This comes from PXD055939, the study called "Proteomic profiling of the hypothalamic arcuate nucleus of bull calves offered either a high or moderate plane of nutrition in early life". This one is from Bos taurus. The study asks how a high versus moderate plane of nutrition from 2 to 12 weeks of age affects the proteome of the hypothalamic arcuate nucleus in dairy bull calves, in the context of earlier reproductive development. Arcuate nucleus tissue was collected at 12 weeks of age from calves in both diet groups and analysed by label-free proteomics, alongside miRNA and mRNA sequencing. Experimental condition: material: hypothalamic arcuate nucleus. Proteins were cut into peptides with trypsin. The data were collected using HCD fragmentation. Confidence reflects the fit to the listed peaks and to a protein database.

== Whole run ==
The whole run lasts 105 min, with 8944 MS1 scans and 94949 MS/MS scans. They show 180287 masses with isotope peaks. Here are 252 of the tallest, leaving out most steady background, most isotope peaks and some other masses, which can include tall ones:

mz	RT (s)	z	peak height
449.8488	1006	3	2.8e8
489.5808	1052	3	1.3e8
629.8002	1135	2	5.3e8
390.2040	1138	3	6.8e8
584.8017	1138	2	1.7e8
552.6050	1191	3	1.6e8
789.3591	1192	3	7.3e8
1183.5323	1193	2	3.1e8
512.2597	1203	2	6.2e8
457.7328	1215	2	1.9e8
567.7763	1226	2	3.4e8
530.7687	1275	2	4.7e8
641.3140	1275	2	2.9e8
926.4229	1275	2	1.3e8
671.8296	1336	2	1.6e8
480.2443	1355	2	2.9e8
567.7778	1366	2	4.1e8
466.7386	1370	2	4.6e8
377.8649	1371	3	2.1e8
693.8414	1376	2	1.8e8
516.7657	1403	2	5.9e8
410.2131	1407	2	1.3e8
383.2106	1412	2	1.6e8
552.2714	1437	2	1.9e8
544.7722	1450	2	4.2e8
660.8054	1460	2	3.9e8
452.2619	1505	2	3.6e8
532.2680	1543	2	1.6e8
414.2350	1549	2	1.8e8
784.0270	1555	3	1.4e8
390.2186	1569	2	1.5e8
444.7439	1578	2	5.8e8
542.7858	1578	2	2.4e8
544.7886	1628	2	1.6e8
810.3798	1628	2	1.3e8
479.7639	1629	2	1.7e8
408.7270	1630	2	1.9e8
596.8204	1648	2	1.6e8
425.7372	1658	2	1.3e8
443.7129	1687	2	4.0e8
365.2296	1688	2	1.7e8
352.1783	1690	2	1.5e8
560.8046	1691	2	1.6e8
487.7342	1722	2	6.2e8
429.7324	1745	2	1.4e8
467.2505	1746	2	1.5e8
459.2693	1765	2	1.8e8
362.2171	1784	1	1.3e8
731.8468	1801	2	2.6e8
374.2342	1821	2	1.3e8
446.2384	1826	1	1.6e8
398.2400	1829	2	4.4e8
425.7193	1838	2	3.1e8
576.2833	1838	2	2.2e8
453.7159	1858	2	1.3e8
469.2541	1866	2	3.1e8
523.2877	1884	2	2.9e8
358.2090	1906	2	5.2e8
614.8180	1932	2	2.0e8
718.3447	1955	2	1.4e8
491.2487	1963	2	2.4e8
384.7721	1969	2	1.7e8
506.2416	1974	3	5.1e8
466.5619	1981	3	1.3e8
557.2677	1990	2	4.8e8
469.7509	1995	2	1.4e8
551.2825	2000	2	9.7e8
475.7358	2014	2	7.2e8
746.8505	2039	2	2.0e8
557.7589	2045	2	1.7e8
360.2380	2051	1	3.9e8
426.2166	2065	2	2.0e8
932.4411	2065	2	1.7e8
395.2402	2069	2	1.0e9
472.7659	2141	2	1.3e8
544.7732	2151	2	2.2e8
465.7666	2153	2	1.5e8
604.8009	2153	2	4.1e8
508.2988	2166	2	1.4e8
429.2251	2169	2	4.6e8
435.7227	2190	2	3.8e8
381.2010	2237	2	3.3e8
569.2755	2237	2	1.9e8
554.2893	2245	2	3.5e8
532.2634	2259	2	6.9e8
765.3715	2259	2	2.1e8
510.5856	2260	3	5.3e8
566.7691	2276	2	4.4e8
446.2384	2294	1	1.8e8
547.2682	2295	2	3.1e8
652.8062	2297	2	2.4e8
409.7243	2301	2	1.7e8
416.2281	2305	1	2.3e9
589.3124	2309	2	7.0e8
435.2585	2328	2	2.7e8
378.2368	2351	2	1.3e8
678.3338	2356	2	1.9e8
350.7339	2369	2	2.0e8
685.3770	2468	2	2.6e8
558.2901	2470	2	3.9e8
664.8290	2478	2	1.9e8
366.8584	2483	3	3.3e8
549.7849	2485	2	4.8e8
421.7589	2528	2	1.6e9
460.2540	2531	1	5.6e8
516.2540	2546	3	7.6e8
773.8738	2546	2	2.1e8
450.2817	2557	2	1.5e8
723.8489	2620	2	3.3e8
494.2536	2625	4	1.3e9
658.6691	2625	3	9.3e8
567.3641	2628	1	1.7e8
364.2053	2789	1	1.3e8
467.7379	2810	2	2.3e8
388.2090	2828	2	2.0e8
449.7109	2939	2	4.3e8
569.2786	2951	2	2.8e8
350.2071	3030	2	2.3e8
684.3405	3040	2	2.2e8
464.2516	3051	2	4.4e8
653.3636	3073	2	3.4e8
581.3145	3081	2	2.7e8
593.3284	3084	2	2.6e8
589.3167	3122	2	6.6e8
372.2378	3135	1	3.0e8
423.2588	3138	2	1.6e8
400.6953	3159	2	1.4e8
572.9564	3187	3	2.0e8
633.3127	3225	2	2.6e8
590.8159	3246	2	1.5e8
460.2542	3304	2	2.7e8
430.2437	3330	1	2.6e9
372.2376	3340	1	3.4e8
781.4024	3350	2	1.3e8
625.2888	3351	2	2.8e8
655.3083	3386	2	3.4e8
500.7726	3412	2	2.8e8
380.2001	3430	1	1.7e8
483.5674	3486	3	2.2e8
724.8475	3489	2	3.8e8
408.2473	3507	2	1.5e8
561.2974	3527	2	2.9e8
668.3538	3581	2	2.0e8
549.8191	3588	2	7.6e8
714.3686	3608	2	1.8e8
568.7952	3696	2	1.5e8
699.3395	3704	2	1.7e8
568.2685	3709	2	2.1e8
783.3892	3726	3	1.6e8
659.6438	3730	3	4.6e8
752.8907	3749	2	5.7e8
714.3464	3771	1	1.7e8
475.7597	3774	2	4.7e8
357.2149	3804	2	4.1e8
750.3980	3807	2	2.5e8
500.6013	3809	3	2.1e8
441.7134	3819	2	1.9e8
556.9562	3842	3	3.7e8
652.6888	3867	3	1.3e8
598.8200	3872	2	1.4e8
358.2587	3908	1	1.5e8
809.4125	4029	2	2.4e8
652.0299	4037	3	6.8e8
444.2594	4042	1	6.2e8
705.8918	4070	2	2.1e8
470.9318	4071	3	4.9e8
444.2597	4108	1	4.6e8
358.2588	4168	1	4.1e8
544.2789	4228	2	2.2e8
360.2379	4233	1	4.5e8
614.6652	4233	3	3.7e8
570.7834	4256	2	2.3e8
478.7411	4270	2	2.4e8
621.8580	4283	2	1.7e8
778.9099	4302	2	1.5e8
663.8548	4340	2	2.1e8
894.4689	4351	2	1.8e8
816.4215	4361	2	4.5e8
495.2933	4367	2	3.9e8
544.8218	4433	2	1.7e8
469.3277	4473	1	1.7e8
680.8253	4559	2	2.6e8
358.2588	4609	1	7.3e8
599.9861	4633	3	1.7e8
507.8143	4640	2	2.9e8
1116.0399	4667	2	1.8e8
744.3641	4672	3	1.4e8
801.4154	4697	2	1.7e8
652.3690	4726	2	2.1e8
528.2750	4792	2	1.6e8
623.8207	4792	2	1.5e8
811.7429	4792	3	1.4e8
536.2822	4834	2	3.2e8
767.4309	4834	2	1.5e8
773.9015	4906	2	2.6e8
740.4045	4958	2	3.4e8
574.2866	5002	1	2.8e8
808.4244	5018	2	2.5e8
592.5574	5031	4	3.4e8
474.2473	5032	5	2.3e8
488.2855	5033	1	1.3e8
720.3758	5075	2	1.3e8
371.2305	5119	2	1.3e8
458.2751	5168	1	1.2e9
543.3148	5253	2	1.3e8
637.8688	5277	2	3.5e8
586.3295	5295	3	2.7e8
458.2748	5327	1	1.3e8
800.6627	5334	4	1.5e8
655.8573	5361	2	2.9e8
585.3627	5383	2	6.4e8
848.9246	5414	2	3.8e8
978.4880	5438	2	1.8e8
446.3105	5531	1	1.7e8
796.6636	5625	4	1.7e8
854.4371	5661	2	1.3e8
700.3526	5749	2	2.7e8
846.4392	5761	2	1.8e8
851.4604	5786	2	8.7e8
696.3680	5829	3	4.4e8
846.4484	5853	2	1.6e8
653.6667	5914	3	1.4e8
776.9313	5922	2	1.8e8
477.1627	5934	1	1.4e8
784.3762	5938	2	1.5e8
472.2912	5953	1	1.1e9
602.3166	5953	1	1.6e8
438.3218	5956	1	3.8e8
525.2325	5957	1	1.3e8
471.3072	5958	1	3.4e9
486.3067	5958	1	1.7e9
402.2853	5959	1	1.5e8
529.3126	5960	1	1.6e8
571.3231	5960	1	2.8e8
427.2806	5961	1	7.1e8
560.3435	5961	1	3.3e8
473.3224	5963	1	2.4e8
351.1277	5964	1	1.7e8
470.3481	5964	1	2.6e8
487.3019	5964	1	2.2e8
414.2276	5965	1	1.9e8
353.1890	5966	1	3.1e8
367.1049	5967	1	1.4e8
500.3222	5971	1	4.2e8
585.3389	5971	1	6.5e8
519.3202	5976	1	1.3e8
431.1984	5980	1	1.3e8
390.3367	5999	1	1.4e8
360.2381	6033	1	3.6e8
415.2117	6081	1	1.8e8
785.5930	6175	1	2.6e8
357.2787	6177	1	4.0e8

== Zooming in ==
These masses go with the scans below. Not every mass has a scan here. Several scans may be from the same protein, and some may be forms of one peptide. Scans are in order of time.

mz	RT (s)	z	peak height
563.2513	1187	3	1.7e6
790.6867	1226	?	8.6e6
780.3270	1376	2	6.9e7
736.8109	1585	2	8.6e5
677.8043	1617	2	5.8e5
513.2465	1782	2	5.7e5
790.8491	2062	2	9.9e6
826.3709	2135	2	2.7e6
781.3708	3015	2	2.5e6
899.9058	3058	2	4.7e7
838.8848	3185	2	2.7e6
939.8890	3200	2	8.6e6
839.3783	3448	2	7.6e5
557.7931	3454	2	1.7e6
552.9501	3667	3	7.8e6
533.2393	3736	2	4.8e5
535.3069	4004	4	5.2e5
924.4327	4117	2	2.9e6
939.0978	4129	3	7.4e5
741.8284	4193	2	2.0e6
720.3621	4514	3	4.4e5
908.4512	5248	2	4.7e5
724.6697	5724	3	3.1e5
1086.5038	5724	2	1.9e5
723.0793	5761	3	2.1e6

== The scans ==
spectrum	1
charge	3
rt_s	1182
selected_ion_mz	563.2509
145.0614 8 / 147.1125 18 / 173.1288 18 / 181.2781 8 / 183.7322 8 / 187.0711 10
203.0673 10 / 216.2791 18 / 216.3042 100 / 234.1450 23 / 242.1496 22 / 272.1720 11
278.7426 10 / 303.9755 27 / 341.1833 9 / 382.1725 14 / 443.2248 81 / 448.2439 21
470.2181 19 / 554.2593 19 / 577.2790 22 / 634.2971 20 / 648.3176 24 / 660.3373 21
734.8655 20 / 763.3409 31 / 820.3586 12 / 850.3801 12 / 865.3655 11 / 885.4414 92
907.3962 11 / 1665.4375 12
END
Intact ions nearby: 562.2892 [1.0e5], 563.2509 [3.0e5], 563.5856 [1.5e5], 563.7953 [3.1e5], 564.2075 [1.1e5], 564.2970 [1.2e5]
Interpreted peaks:
- 147.1125: y1
- 187.0711: b2
- 234.1450: y2
- 382.1725: y7++
- 448.2439: y4
- 577.2790: y5
- 634.2971: b6-H2O
- 648.3176: y6
- 763.3409: y7
- 820.3586: b8-H2O
- 850.3801: y8
- 907.3962: y9
Top hit: EGSLHQEGSDAEDVSK
Match confidence: high, 99%
Runners-up: nothing close
From: Proenkephalin-A (PENK, P01211)

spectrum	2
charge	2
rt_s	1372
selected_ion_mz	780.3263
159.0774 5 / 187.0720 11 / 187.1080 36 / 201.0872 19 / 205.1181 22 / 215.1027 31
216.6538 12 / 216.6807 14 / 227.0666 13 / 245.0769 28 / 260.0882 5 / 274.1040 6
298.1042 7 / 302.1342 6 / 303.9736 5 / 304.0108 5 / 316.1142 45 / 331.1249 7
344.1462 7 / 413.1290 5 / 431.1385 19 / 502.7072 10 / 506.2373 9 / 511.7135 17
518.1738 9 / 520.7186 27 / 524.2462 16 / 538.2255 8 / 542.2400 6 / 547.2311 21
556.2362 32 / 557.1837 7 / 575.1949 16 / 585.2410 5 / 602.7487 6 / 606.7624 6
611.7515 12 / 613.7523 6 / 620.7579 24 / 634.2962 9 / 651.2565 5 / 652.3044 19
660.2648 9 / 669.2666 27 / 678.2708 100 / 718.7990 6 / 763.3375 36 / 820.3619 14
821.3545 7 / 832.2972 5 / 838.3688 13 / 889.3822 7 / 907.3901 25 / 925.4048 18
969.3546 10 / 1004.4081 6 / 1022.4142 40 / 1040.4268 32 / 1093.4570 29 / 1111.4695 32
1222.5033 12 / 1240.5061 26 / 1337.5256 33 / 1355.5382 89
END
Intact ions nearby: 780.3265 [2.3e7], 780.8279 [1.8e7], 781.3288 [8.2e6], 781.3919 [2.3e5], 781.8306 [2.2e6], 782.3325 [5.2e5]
Interpreted peaks:
- 159.0774: a2
- 187.0720: b2
- 187.1080: y2-H2O
- 201.0872: int. AE
- 205.1181: y2
- 215.1027: int. DV
- 227.0666: int. ED-H2O
- 245.0769: int. ED
- 260.0882: int. GSD
- 274.1040: b3
- 298.1042: int. DAE-H2O
- 302.1342: y3-H2O
- 316.1142: int. DAE
- 331.1249: int. GSDA
- 344.1462: int. EDV
- 431.1385: int. DAED
- 506.2373: b5-H2O
- 511.7135: b10-H2O++
- 520.7186: b10++
- 524.2462: b5
- 547.2311: b11-H2O++
- 556.2362: b11++
- 611.7515: b12-H2O++
- 620.7579: b12++
- 634.2962: b6-H2O
- 652.3044: b6
- 669.2666: b13-H2O++
- 678.2708: b13++
- 718.7990: b14-H2O++
- 763.3375: b7-H2O
- 820.3619: b8-H2O
- 838.3688: b8
- 907.3901: b9-H2O
- 925.4048: b9
- 1022.4142: b10-H2O
- 1040.4268: b10
- 1093.4570: b11-H2O
- 1111.4695: b11
- 1222.5033: b12-H2O
- 1240.5061: b12
- 1337.5256: b13-H2O
- 1355.5382: b13
Top hit: EGSLHQEGSDAEDVS
Match confidence: high, 99%
Runners-up: nothing close
From: Proenkephalin-A (PENK, P01211)

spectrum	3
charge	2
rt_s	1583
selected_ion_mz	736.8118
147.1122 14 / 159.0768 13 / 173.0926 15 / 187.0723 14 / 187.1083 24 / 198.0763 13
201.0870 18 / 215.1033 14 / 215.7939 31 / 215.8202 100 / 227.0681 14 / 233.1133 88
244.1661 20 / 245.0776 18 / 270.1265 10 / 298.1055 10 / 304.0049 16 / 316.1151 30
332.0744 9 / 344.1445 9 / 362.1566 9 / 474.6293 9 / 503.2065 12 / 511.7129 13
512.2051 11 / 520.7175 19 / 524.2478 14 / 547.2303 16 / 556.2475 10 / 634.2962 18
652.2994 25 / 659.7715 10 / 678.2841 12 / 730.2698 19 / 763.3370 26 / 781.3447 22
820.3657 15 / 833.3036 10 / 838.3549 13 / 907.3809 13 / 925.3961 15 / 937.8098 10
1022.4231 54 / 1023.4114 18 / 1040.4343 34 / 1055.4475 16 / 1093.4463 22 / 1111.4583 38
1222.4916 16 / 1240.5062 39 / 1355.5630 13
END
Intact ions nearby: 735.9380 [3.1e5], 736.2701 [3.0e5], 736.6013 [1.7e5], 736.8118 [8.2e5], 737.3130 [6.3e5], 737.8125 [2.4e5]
Compared with scan 2, this peptide measures about 87.03 Da lighter. Shared peaks include scan 2's b6, b8, b9, b10, b10++, b11, b12 and b13++.
Interpreted peaks:
- 159.0768: a2
- 173.0926: int. AE-CO
- 187.0723: b2
- 201.0870: int. AE
- 215.1033: y2-H2O
- 227.0681: int. ED-H2O
- 233.1133: y2
- 245.0776: int. ED
- 298.1055: int. DAE-H2O
- 316.1151: int. DAE
- 344.1445: y3-H2O
- 362.1566: y3
- 511.7129: b10-H2O++
- 512.2051: b10-NH3++
- 520.7175: b10++
- 524.2478: b5
- 547.2303: b11-H2O++
- 634.2962: b6-H2O
- 652.2994: b6
- 678.2841: b13++
- 763.3370: b7-H2O
- 781.3447: b7
- 820.3657: b8-H2O
- 838.3549: b8
- 907.3809: b9-H2O
- 925.3961: b9
- 1022.4231: b10-H2O
- 1023.4114: b10-NH3
- 1040.4343: b10
- 1093.4463: b11-H2O
- 1111.4583: b11
- 1222.4916: b12-H2O
- 1240.5062: b12
Top hit: EGSLHQEGSDAEDV
Match confidence: high, 99%
Runners-up: nothing close
From: Proenkephalin-A (PENK, P01211)

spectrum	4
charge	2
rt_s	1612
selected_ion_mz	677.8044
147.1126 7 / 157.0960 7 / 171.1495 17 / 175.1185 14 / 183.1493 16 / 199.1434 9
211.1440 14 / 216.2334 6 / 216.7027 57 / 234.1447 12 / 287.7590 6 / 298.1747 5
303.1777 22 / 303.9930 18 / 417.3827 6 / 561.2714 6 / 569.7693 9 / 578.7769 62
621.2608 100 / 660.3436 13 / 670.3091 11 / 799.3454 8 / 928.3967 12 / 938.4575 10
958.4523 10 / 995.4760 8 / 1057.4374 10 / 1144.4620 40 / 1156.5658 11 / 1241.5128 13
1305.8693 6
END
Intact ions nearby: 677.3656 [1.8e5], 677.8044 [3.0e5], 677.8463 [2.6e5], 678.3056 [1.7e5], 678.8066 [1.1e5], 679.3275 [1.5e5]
Interpreted peaks:
- 147.1126: y1
- 183.1493: a2
- 211.1440: b2
- 234.1447: y2
- 298.1747: b3
- 621.2608: y11++
- 670.3091: y6
- 799.3454: y7
- 928.3967: y8
- 1057.4374: y9
- 1144.4620: y10
- 1241.5128: y11
Top hit: LPSEEEGESYSK
Match confidence: high, 99%
Runners-up: nothing close
From: Proenkephalin-A (PENK, P01211)

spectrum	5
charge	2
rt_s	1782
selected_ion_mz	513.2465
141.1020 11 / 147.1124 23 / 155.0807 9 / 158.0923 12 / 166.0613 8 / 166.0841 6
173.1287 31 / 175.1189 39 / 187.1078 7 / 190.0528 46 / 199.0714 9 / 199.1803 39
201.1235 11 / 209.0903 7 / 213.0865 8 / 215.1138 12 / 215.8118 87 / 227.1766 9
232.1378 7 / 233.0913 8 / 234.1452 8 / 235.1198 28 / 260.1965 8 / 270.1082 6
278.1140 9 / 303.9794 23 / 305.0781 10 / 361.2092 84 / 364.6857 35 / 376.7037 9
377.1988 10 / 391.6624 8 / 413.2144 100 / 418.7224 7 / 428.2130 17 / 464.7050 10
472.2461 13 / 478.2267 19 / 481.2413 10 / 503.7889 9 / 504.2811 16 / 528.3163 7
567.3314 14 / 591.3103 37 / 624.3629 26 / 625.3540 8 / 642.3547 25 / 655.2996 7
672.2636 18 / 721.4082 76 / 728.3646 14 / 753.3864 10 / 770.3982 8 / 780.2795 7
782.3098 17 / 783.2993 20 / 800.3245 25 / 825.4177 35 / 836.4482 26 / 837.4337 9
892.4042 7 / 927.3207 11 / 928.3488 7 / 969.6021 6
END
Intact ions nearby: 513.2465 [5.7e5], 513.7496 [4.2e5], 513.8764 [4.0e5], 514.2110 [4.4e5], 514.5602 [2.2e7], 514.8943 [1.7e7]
Interpreted peaks:
- 158.0923: y1-NH3
- 175.1189: y1
- 190.0528: b1
- 270.1082: int. DPG
- 305.0781: b2
- 361.2092: y7++
- 418.7224: y8++
- 567.3314: y5
- 624.3629: y6
- 721.4082: y7
- 836.4482: y8
Top hit: (ac)-M(ox)DPGAALHR
Match confidence: high, 99%
Runners-up: nothing close
From: Ras-related protein Rab-12 (RAB12, A0AAA9S5W8)

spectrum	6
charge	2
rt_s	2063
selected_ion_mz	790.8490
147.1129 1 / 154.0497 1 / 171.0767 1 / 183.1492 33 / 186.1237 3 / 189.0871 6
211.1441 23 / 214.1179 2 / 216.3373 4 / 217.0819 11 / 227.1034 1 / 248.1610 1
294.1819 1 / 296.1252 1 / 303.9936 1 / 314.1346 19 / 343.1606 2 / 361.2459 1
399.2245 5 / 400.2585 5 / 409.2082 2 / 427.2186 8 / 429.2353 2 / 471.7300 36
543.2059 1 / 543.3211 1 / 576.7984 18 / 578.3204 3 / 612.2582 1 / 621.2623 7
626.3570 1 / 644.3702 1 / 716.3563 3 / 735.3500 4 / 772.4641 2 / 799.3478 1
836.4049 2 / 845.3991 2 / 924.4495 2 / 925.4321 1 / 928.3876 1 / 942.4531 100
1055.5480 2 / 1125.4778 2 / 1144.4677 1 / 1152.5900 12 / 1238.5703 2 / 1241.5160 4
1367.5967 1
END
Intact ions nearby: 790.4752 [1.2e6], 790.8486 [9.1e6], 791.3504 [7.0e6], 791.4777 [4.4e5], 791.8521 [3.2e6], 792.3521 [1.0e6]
Relative to scan 4, this peptide measures about 226.09 Da heavier. The peaks in common include that scan's y1, y7, y8, y10, y11 and y11++.
Interpreted peaks:
- 147.1129: y1
- 227.1034: b2
- 612.2582: y11-H2O++
- 621.2623: y11++
- 799.3478: y7
- 928.3876: y8
- 1144.4677: y10
- 1241.5160: y11
Top hit: EPLPSEEEGESYSK
Match confidence: medium, 75%
Runners-up: nothing close
From: Proenkephalin-A (PENK, P01211), if the peptide is right

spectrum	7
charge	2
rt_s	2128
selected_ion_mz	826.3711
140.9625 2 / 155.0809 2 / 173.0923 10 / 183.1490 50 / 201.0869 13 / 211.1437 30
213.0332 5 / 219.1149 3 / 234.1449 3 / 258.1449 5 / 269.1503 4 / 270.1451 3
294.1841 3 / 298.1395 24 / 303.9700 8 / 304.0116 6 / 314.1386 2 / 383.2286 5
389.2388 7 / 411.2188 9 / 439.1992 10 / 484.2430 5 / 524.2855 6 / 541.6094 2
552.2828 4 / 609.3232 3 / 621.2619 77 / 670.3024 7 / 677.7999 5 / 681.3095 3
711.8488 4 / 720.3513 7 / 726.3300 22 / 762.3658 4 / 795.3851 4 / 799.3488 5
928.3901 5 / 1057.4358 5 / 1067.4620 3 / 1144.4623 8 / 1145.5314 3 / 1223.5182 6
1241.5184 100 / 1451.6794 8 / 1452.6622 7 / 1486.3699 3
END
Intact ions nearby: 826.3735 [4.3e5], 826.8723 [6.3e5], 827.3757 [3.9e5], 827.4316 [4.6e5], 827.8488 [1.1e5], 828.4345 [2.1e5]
Compared with scan 4, this peptide measures about 297.13 Da heavier. Shared peaks include scan 4's y2, y6, y7, y8, y9, y10, y11 and y11++.
Interpreted peaks:
- 173.0923: a2
- 183.1490: int. PL-CO
- 201.0869: b2
- 211.1437: int. PL
- 234.1449: y2
- 270.1451: a3
- 298.1395: b3
- 383.2286: a4
- 411.2188: b4
- 484.2430: y4
- 621.2619: y11++
- 670.3024: y6
- 677.7999: y12++
- 726.3300: y13++
- 799.3488: y7
- 928.3901: y8
- 1057.4358: y9
- 1144.4623: y10
- 1223.5182: y11-H2O
- 1241.5184: y11
Top hit: AEPLPSEEEGESYSK
Match confidence: high, 99%
Runners-up: nothing close
From: Proenkephalin-A (PENK, P01211)

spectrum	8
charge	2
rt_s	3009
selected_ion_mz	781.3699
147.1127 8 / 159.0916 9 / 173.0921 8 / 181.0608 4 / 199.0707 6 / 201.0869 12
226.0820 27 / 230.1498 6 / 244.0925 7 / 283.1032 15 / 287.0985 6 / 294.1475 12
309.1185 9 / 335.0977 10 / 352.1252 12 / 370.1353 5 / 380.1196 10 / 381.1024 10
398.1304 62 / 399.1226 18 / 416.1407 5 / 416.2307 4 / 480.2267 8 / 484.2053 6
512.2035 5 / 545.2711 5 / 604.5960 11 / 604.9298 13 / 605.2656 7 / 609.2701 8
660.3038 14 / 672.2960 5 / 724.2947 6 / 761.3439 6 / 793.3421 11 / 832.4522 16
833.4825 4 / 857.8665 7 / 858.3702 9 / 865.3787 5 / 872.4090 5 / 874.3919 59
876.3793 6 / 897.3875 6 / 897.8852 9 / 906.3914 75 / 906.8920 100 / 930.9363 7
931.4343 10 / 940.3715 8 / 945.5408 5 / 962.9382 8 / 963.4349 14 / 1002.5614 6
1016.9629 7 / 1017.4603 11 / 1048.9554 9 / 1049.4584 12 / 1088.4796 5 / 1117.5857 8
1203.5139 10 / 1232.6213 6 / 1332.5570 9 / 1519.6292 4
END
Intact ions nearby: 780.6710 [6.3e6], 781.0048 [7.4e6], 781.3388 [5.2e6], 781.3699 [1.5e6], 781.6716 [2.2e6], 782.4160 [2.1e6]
Interpreted peaks:
- 147.1127: y1
- 173.0921: a2
- 201.0869: b2
- 832.4522: y8
- 945.5408: y9
- 1002.5614: y10
- 1117.5857: y11
- 1232.6213: y12
Top hit: AEEDDGLGNSSNLLK
Match confidence: fairly high, 90%
Runners-up: nothing close
From: Proenkephalin-A (PENK, P01211)

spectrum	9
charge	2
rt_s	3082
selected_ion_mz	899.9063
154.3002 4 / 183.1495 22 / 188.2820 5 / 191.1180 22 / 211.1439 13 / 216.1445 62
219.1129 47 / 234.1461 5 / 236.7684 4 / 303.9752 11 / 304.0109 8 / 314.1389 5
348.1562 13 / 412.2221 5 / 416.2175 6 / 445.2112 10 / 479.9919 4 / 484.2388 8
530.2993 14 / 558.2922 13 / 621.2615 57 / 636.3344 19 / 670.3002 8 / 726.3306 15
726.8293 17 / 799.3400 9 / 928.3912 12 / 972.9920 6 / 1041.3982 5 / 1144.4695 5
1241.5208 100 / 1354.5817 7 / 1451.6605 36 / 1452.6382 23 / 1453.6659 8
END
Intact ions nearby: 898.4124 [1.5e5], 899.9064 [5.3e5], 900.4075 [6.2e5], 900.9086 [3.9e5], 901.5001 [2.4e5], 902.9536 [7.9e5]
Against scan 7, this peptide measures about 147.07 Da heavier. Recurring here: scan 7's y4, y6, y7, y8, y10, y11, y11++ and y13++. Moved by the same mass: that scan's b2 to 348.1562 (b3 here), b3 to 445.2112 (b4 here), b4 to 558.2922 (b5 here).
Interpreted peaks:
- 183.1495: int. PL-CO
- 191.1180: a2
- 211.1439: int. PL
- 219.1129: b2
- 234.1461: y2
- 348.1562: b3
- 445.2112: b4
- 484.2388: y4
- 530.2993: a5
- 558.2922: b5
- 621.2615: y11++
- 670.3002: y6
- 726.3306: y13++
- 726.8293: y13++ iso1
- 799.3400: y7
- 928.3912: y8
- 1144.4695: y10
- 1241.5208: y11
- 1354.5817: y12
- 1451.6605: y13
Top hit: FAEPLPSEEEGESYSK
Match confidence: high, 99%
Runners-up: nothing close
From: Proenkephalin-A (PENK, P01211)

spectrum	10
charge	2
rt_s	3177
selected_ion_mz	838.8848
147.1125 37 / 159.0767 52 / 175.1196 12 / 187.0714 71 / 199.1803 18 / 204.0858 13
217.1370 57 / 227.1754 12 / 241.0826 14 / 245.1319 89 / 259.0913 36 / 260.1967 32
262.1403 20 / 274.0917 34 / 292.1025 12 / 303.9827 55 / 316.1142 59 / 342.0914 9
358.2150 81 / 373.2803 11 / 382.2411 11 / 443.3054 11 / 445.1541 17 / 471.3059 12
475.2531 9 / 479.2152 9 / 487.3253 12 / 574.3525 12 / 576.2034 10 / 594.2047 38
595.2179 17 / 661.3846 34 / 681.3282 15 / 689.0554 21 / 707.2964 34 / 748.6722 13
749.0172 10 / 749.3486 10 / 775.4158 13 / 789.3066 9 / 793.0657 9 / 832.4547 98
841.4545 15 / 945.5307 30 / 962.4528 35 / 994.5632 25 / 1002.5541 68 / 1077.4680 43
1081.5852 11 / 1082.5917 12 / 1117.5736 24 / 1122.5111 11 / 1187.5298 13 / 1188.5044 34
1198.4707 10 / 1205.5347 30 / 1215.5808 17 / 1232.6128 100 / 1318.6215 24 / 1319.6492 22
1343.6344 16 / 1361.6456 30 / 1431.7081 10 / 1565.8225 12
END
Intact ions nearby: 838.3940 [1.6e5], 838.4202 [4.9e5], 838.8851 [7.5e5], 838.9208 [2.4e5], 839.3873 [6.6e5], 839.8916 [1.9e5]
Against scan 8, this peptide measures about 115.03 Da heavier. Shared peaks include that scan's y1, y8, y9, y10, y11 and y12. Moved by the same mass: that scan's b2 to 316.1142 (b3 here).
Interpreted peaks:
- 147.1125: y1
- 159.0767: a2
- 187.0714: b2
- 199.1803: int. LL-CO
- 227.1754: int. LL
- 241.0826: int. EE-H2O
- 259.0913: int. EE
- 260.1967: y2
- 316.1142: b3
- 373.2803: y3
- 445.1541: b4
- 487.3253: y4
- 574.3525: y5
- 661.3846: y6
- 681.3282: y13++
- 775.4158: y7
- 832.4547: y8
- 945.5307: y9
- 1002.5541: y10
- 1117.5736: y11
- 1215.5808: y12-NH3
- 1232.6128: y12
- 1343.6344: y13-H2O
- 1361.6456: y13
Top hit: DAEEDDGLGNSSNLLK
Match confidence: high, 99%
Runners-up: nothing close
From: Proenkephalin-A (PENK, P01211)

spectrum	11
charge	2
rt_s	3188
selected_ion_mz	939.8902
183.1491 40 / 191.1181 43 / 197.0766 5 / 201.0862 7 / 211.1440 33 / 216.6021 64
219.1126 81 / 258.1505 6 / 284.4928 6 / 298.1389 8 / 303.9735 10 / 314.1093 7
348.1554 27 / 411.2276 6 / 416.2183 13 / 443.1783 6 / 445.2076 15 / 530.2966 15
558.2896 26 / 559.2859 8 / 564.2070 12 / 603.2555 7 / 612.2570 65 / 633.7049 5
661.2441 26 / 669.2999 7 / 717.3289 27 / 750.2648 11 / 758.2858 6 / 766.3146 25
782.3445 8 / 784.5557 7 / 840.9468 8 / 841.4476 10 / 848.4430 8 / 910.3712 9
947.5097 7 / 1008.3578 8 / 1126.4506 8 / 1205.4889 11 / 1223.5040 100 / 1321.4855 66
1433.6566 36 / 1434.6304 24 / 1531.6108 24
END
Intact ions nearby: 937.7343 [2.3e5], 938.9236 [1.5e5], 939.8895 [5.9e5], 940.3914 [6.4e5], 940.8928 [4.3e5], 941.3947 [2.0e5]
Compared with scan 9, this peptide measures about 79.97 Da heavier. Shared peaks include scan 9's b2, b3, b4 and b5. Moved by the same mass: scan 9's y2 to 314.1093, y4 to 564.2070, y6 to 750.2648, y8 to 1008.3578, y11 to 1321.4855.
Interpreted peaks:
- 183.1491: int. PL-CO
- 191.1181: a2
- 201.0862: int. AE
- 211.1440: int. PL
- 219.1126: b2
- 298.1389: int. AEP
- 314.1093: y2
- 348.1554: b3
- 443.1783: int. PSEE
- 445.2076: b4
- 530.2966: a5
- 558.2896: b5
- 564.2070: y4
- 612.2570: y11-H3PO4++
- 661.2441: y11++
- 717.3289: y13-H3PO4++
- 750.2648: y6
- 766.3146: y13++
- 910.3712: y8-H3PO4
- 1008.3578: y8
- 1126.4506: y10-H3PO4
- 1223.5040: y11-H3PO4
- 1321.4855: y11
- 1433.6566: y13-H3PO4
- 1531.6108: y13
Top hit: FAEPLPSEEEGESYS(ph)K
Match confidence: fairly high, 90%
Runners-up: FAEPLPSEEEGES(ph)YSK (very low, 10%)
The doubt is over which residue is modified.
From: Proenkephalin-A (PENK, P01211)

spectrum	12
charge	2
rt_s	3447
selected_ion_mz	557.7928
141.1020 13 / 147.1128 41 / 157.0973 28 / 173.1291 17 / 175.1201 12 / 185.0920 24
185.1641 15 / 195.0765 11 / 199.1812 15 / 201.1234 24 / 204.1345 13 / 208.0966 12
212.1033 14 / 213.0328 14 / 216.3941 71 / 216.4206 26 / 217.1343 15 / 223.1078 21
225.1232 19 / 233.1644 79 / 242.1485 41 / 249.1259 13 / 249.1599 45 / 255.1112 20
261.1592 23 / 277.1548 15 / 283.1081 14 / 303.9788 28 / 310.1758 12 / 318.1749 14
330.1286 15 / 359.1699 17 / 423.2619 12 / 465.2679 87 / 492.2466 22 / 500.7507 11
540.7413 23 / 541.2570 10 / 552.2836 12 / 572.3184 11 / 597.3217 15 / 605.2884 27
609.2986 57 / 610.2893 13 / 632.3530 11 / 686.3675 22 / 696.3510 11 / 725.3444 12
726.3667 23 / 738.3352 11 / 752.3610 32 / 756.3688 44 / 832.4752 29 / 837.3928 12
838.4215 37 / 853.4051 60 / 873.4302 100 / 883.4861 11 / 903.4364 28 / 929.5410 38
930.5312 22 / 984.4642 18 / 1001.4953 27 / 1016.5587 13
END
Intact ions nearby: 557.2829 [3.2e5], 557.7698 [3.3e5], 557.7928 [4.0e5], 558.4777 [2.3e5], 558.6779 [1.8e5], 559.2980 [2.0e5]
Interpreted peaks:
- 147.1128: y1
- 225.1232: b2-NH3
- 242.1485: b2
- 310.1758: y2
- 423.2619: y3
- 492.2466: y8-H2O++
- 597.3217: y5
- 605.2884: b5
- 726.3667: y6
- 873.4302: y7
- 984.4642: y8-NH3
- 1001.4953: y8
Top hit: IQFESSLYK
Match confidence: high, 99%
Runners-up: nothing close
From: Interleukin-18 (IL18, Q9TU73)
Probably mixed in: NPFFGYAGNK (2+), giving b2 212.1033, y3 318.1749, b3 359.1699, y6 609.2986, y7 756.3688, y8 903.4364

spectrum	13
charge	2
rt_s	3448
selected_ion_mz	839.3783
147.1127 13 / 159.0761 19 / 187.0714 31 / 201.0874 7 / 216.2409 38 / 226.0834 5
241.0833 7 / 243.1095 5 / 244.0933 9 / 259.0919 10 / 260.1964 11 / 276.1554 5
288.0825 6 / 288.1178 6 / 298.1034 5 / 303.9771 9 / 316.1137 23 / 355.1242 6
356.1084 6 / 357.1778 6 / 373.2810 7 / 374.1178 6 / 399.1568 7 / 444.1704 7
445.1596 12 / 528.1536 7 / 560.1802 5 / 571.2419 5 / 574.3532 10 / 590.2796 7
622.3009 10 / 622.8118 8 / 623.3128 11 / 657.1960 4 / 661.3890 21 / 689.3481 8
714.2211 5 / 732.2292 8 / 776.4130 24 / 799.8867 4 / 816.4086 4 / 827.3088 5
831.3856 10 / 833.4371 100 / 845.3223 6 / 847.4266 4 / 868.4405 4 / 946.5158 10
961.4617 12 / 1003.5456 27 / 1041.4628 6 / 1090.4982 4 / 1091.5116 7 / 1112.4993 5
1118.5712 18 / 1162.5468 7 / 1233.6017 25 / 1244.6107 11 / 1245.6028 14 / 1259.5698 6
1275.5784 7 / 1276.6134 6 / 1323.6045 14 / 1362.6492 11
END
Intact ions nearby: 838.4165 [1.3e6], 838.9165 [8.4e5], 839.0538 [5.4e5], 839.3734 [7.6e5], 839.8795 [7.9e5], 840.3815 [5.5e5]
Relative to scan 10, this peptide measures about 0.99 Da heavier. Shared peaks include that scan's b2, b3, b4, y1, y2, y3, y5 and y6. Moved by the same mass: scan 10's y7 to 776.4130, y8 to 833.4371, y9 to 946.5158, y10 to 1003.5456, y11 to 1118.5712.
Interpreted peaks:
- 147.1127: y1
- 159.0761: a2
- 187.0714: b2
- 201.0874: int. AE
- 241.0833: int. EE-H2O
- 259.0919: int. EE
- 260.1964: y2
- 288.0825: int. DDG
- 288.1178: a3
- 298.1034: b3-H2O
- 316.1137: b3
- 356.1084: int. EED-H2O
- 373.2810: y3
- 374.1178: int. EED
- 445.1596: b4
- 560.1802: b5
- 574.3532: y5
- 657.1960: b6-H2O
- 661.3890: y6
- 714.2211: b7-H2O
- 732.2292: b7
- 776.4130: y7
- 816.4086: y8-NH3
- 827.3088: b8-H2O
- 833.4371: y8
- 845.3223: b8
- 946.5158: y9
- 1003.5456: y10
- 1118.5712: y11
- 1233.6017: y12
- 1362.6492: y13
Top hit: DAEEDDGLGN(deam)SSNLLK
Match confidence: fairly high, 95%
Runners-up: nothing close
From: Proenkephalin-A (PENK, P01211)

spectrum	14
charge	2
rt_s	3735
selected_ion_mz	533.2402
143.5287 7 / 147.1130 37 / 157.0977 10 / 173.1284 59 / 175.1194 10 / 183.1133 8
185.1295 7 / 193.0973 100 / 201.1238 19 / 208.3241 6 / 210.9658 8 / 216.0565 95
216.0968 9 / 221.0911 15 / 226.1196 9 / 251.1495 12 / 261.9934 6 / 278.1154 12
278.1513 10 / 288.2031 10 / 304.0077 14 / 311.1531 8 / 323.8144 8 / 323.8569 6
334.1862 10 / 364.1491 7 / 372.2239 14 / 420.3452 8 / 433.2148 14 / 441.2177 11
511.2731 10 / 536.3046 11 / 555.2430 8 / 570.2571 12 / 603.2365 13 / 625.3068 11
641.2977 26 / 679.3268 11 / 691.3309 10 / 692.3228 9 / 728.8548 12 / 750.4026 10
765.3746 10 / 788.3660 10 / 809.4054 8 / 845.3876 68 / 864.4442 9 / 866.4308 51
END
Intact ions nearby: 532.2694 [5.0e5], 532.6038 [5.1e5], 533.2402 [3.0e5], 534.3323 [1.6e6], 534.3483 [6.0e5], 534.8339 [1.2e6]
Interpreted peaks:
- 147.1130: y1
- 193.0973: a2
- 221.0911: b2
- 278.1154: b3
- 278.1513: y2
- 364.1491: int. AEY
- 441.2177: y3
- 570.2571: y4
- 641.2977: y5
- 788.3660: y6
- 845.3876: y7
Top hit: GYGFAEYMK
Match confidence: high, 99%
Runners-up: nothing close
From: Ribonucleoprotein PTB-binding 1 (RAVER1, A0A3Q1MGH1)

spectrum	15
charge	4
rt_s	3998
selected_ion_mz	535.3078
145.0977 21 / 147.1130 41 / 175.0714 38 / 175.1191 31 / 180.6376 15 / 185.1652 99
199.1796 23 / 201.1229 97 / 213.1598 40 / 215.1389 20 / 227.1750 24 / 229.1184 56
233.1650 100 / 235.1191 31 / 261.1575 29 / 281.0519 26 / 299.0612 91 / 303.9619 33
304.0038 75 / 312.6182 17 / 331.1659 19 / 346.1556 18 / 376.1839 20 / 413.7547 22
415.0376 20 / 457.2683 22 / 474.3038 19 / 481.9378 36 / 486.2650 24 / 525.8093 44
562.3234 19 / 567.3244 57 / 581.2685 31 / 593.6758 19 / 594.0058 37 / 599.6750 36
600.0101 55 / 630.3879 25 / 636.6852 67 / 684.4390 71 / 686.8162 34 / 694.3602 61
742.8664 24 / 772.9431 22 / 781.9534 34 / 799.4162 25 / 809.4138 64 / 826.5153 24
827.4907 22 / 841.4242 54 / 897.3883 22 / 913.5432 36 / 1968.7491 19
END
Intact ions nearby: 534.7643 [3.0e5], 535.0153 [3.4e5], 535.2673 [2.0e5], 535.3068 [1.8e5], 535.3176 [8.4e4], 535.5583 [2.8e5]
Interpreted peaks:
- 175.1191: y1
- 185.1652: a2
- 213.1598: b2
- 474.3038: y4
- 525.8093: y9++
- 567.3244: y15+++
- 599.6750: y16+++
- 600.0101: y16+++ iso1
- 684.4390: y6
- 772.9431: y14-H2O++
- 781.9534: y14++
- 913.5432: y8
Top hit: LVEPHSQALLHTQPIVSIR
Match confidence: high, 99%
Runners-up: nothing close
From: Amyloid beta protein binding family B member 1 (APBB1, A0A3Q1MU04)

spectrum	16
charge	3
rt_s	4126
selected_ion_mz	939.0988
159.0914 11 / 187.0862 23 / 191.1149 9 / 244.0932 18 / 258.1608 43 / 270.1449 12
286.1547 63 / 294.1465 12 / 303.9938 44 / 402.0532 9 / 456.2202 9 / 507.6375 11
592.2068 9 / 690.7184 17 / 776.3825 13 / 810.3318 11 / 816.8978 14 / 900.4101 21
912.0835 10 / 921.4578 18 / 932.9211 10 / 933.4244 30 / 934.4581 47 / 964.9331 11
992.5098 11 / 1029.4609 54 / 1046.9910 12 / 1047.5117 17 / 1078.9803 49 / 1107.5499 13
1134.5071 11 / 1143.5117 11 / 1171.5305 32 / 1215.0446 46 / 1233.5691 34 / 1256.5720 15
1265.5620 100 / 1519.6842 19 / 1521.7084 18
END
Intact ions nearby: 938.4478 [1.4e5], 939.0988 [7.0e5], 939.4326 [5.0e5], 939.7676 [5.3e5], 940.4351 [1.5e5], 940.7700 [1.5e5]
Interpreted peaks:
- 159.0914: immonium W
- 258.1608: a2
- 286.1547: b2
- 294.1465: y2
- 456.2202: b4-H2O
- 900.4101: y15++
- 933.4244: prec-NH3+++
- 964.9331: y16++
- 992.5098: y8
- 1029.4609: y17++
- 1046.9910: y18-CH4SO++
- 1078.9803: y18++
- 1107.5499: y9
- 1134.5071: y19-NH3++
- 1171.5305: y20++
- 1215.0446: y21++
- 1233.5691: y22-CH4SO++
- 1256.5720: y22-H2O++
- 1265.5620: y22++
- 1521.7084: y13
Top hit: VWTSGQVEEYDLDADDINSRVEM(ox)K
Match confidence: fairly high, 90%
Runners-up: nothing close
From: Aquaporin-1 (AQP1, P47865)

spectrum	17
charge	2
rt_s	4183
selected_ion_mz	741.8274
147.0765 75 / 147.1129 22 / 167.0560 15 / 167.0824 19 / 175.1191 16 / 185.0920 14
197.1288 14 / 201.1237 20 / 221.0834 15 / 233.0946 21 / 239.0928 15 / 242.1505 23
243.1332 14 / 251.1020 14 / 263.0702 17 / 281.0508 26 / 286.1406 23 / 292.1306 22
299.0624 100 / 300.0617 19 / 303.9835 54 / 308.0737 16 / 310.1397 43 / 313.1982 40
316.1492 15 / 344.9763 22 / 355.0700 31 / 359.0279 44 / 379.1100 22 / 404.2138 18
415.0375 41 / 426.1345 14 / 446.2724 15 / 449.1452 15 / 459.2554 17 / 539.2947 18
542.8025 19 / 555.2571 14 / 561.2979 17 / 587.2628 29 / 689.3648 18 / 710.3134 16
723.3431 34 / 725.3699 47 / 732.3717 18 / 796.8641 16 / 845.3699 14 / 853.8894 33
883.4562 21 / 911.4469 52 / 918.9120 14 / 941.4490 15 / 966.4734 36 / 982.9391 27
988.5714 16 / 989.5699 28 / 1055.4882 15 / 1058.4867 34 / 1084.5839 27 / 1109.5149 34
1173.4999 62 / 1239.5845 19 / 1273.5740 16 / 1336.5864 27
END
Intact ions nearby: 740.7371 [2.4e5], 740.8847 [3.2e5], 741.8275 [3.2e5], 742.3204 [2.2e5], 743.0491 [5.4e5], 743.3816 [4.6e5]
Interpreted peaks:
- 147.0765: y1
- 292.1306: y2-H2O
- 310.1397: y2
- 313.1982: b3
- 426.1345: int. M(ox)DY
- 449.1452: int. WM(ox)D
- 539.2947: b5
- 587.2628: b9++
- 725.3699: b6
- 883.4562: a7
- 911.4469: b7
- 1058.4867: b8
- 1109.5149: b9-CH4SO
- 1173.4999: b9
- 1336.5864: b10
Top hit: VGRPEWWM(ox)DYQ
Match confidence: high, 99%
Runners-up: nothing close
From: Proenkephalin-A (PENK, P01211)

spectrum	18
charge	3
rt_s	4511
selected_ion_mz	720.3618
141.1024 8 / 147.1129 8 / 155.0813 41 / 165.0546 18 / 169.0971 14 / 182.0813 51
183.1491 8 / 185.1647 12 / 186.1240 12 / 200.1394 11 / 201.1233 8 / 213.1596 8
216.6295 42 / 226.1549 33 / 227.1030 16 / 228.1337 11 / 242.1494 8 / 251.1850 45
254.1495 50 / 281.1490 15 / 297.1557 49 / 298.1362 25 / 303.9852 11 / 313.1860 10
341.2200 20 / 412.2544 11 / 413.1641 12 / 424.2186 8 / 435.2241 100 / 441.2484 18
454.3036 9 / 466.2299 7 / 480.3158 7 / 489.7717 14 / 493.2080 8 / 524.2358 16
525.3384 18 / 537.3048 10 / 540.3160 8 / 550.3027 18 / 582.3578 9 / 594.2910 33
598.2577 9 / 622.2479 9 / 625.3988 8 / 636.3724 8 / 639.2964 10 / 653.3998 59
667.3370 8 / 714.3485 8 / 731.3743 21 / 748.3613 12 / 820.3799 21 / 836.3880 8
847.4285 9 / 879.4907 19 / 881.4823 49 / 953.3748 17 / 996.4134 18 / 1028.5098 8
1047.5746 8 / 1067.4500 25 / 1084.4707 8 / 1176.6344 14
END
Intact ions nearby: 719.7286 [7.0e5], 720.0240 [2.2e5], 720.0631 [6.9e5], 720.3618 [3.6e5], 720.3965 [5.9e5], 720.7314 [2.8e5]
Interpreted peaks:
- 147.1129: y1
- 186.1240: y2-H2O
- 441.2484: b8++
- 489.7717: b9++
- 493.2080: y4
- 537.3048: b10-H2O++
- 622.2479: y5
- 639.2964: y11++
- 714.3485: prec-NH3+++
- 836.3880: y7
- 881.4823: b8
- 996.4134: y8
- 1067.4500: y9
Top hit: LARPTDLNPLAC(cam)TLEC(cam)EGK selected as M+1
Match confidence: fairly high, 90%
Runners-up: nothing close
From: Proenkephalin-A (PENK, P01211)

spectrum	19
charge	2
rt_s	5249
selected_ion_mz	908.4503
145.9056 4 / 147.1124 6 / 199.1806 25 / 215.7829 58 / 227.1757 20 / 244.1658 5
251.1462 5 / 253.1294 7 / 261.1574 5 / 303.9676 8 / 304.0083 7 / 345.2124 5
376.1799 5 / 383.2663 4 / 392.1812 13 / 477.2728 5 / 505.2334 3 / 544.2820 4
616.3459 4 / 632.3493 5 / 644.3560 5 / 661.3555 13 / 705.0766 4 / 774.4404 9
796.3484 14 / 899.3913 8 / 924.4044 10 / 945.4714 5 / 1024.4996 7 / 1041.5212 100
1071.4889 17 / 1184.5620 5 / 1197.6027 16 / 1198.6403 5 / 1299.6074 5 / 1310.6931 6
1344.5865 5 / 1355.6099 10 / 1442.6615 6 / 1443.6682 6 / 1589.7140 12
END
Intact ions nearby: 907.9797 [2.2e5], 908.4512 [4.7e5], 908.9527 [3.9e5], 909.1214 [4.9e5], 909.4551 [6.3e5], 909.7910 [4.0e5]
Interpreted peaks:
- 147.1124: y1
- 199.1806: a2
- 227.1757: b2
- 261.1574: y2
- 376.1799: y3
- 505.2334: y4
- 632.3493: b6
- 796.3484: y6
- 924.4044: y7
- 1071.4889: y8
- 1184.5620: y9
- 1355.6099: y11
- 1442.6615: y12
- 1443.6682: y12 iso1
- 1589.7140: y13
Top hit: IIFSGNLFQYQEDNK
Match confidence: high, 99%
Runners-up: nothing close
From: Protein Niban 2 (NIBAN2, A0AAA9RW37)
Probably mixed in: LYDILGVPPGASENELK (2+), giving b3 392.1812, b7 774.4404, y10 1041.5212, y13 1310.6931

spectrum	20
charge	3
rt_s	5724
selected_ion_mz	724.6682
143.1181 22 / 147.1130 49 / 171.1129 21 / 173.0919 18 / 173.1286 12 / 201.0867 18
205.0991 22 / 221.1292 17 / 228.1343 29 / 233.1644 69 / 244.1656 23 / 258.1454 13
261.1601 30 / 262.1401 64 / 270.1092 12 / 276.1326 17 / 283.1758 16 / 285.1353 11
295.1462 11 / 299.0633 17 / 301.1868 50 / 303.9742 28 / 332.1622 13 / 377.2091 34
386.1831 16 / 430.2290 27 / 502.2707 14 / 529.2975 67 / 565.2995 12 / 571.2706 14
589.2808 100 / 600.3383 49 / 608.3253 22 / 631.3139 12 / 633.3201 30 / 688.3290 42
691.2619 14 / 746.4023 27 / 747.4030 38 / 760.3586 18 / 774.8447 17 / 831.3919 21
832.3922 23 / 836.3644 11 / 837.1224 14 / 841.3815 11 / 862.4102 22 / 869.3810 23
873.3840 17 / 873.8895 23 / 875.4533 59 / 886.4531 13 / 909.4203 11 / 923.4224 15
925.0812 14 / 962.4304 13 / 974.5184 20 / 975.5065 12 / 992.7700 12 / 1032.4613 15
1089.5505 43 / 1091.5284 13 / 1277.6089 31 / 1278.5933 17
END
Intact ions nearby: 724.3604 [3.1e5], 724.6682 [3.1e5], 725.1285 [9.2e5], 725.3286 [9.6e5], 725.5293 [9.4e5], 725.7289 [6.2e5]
Interpreted peaks:
- 205.0991: b2
- 276.1326: b3
- 502.2707: y4
- 631.3139: y5
- 760.3586: y6
- 831.3919: y7
- 962.4304: y8
Top hit: GFAVLEYETAEMAEEAQQR
Match confidence: fairly high, 90%
Runners-up: nothing close
From: Ribonucleoprotein PTB-binding 1 (RAVER1, A0A3Q1MGH1)

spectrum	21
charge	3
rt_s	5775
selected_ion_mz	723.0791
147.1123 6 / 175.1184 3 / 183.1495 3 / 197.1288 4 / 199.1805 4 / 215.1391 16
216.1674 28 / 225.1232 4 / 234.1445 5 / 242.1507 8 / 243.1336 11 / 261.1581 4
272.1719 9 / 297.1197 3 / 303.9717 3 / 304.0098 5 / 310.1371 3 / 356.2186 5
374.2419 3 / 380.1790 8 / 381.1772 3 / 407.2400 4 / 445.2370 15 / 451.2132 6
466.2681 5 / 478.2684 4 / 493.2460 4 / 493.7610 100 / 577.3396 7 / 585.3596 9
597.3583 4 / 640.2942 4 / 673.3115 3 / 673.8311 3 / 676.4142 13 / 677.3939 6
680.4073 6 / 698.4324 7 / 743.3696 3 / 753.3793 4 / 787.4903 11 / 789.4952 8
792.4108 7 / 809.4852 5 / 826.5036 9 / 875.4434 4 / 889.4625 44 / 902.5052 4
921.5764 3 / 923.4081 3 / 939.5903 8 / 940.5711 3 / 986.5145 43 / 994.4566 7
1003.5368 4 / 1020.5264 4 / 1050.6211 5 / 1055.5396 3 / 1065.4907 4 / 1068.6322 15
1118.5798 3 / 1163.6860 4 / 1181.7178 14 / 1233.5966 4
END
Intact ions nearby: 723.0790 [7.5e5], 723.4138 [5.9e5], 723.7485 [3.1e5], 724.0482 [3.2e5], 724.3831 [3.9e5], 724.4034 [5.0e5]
Interpreted peaks:
- 147.1123: y1
- 215.1391: a2
- 225.1232: b2-H2O
- 234.1445: y2
- 242.1507: int. LQ
- 243.1336: b2
- 310.1371: int. PPD
- 356.2186: b3
- 381.1772: int. PPDA
- 445.2370: y9++
- 466.2681: b4-H2O
- 493.7610: y10++
- 597.3583: b5
- 792.4108: y8
- 809.4852: b7-NH3
- 826.5036: b7
- 889.4625: y9
- 921.5764: b8-H2O
- 939.5903: b8
- 986.5145: y10
- 1050.6211: b9-H2O
- 1068.6322: b9
- 1181.7178: b10
Top hit: ELLQLTKLELPPDATSALSK
Match confidence: high, 99%
Runners-up: nothing close
From: Proenkephalin-A (PENK, P01211)

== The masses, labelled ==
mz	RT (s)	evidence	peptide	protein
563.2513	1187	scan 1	EGSLHQEGSDAEDVSK	PENK
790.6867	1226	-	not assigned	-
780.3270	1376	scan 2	EGSLHQEGSDAEDVS	PENK
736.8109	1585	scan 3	EGSLHQEGSDAEDV	PENK
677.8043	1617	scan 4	LPSEEEGESYSK	PENK
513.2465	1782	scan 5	(ac)-M(ox)DPGAALHR	RAB12
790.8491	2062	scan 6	EPLPSEEEGESYSK (uncertain)	PENK, if the peptide is right
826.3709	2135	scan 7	AEPLPSEEEGESYSK	PENK
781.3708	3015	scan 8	AEEDDGLGNSSNLLK	PENK
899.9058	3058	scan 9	FAEPLPSEEEGESYSK	PENK
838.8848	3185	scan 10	DAEEDDGLGNSSNLLK	PENK
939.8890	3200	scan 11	FAEPLPSEEEGESYS(ph)K (site uncertain)	PENK
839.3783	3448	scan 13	DAEEDDGLGN(deam)SSNLLK	PENK
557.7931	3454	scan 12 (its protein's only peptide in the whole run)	IQFESSLYK	IL18 (rests on one peptide)
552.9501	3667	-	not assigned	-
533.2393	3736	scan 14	GYGFAEYMK	RAVER1
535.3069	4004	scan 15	LVEPHSQALLHTQPIVSIR	APBB1
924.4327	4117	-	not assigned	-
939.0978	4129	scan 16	VWTSGQVEEYDLDADDINSRVEM(ox)K	AQP1
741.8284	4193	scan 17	VGRPEWWM(ox)DYQ	PENK
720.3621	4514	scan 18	LARPTDLNPLAC(cam)TLEC(cam)EGK selected as M+1	PENK
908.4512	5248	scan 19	IIFSGNLFQYQEDNK	NIBAN2
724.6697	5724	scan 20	GFAVLEYETAEMAEEAQQR	RAVER1
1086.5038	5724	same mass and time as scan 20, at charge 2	GFAVLEYETAEMAEEAQQR	RAVER1
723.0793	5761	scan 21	ELLQLTKLELPPDATSALSK	PENK

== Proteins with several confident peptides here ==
- Scans 1, 2, 3, 4, 7, 8, 9, 10, 11, 13, 17, 18 and 21: 11 peptides of Proenkephalin-A (PENK, P01211). These scans cover residues 37-55, 67-86, 140-155, 165-180, 213-223 and 233-248 of its 263 residues. Scan 6 may belong here too.
- Scans 14 and 20: 2 peptides of Ribonucleoprotein PTB-binding 1 (RAVER1, A0A3Q1MGH1). These scans cover residues 191-199 and 280-298 of its 772 residues.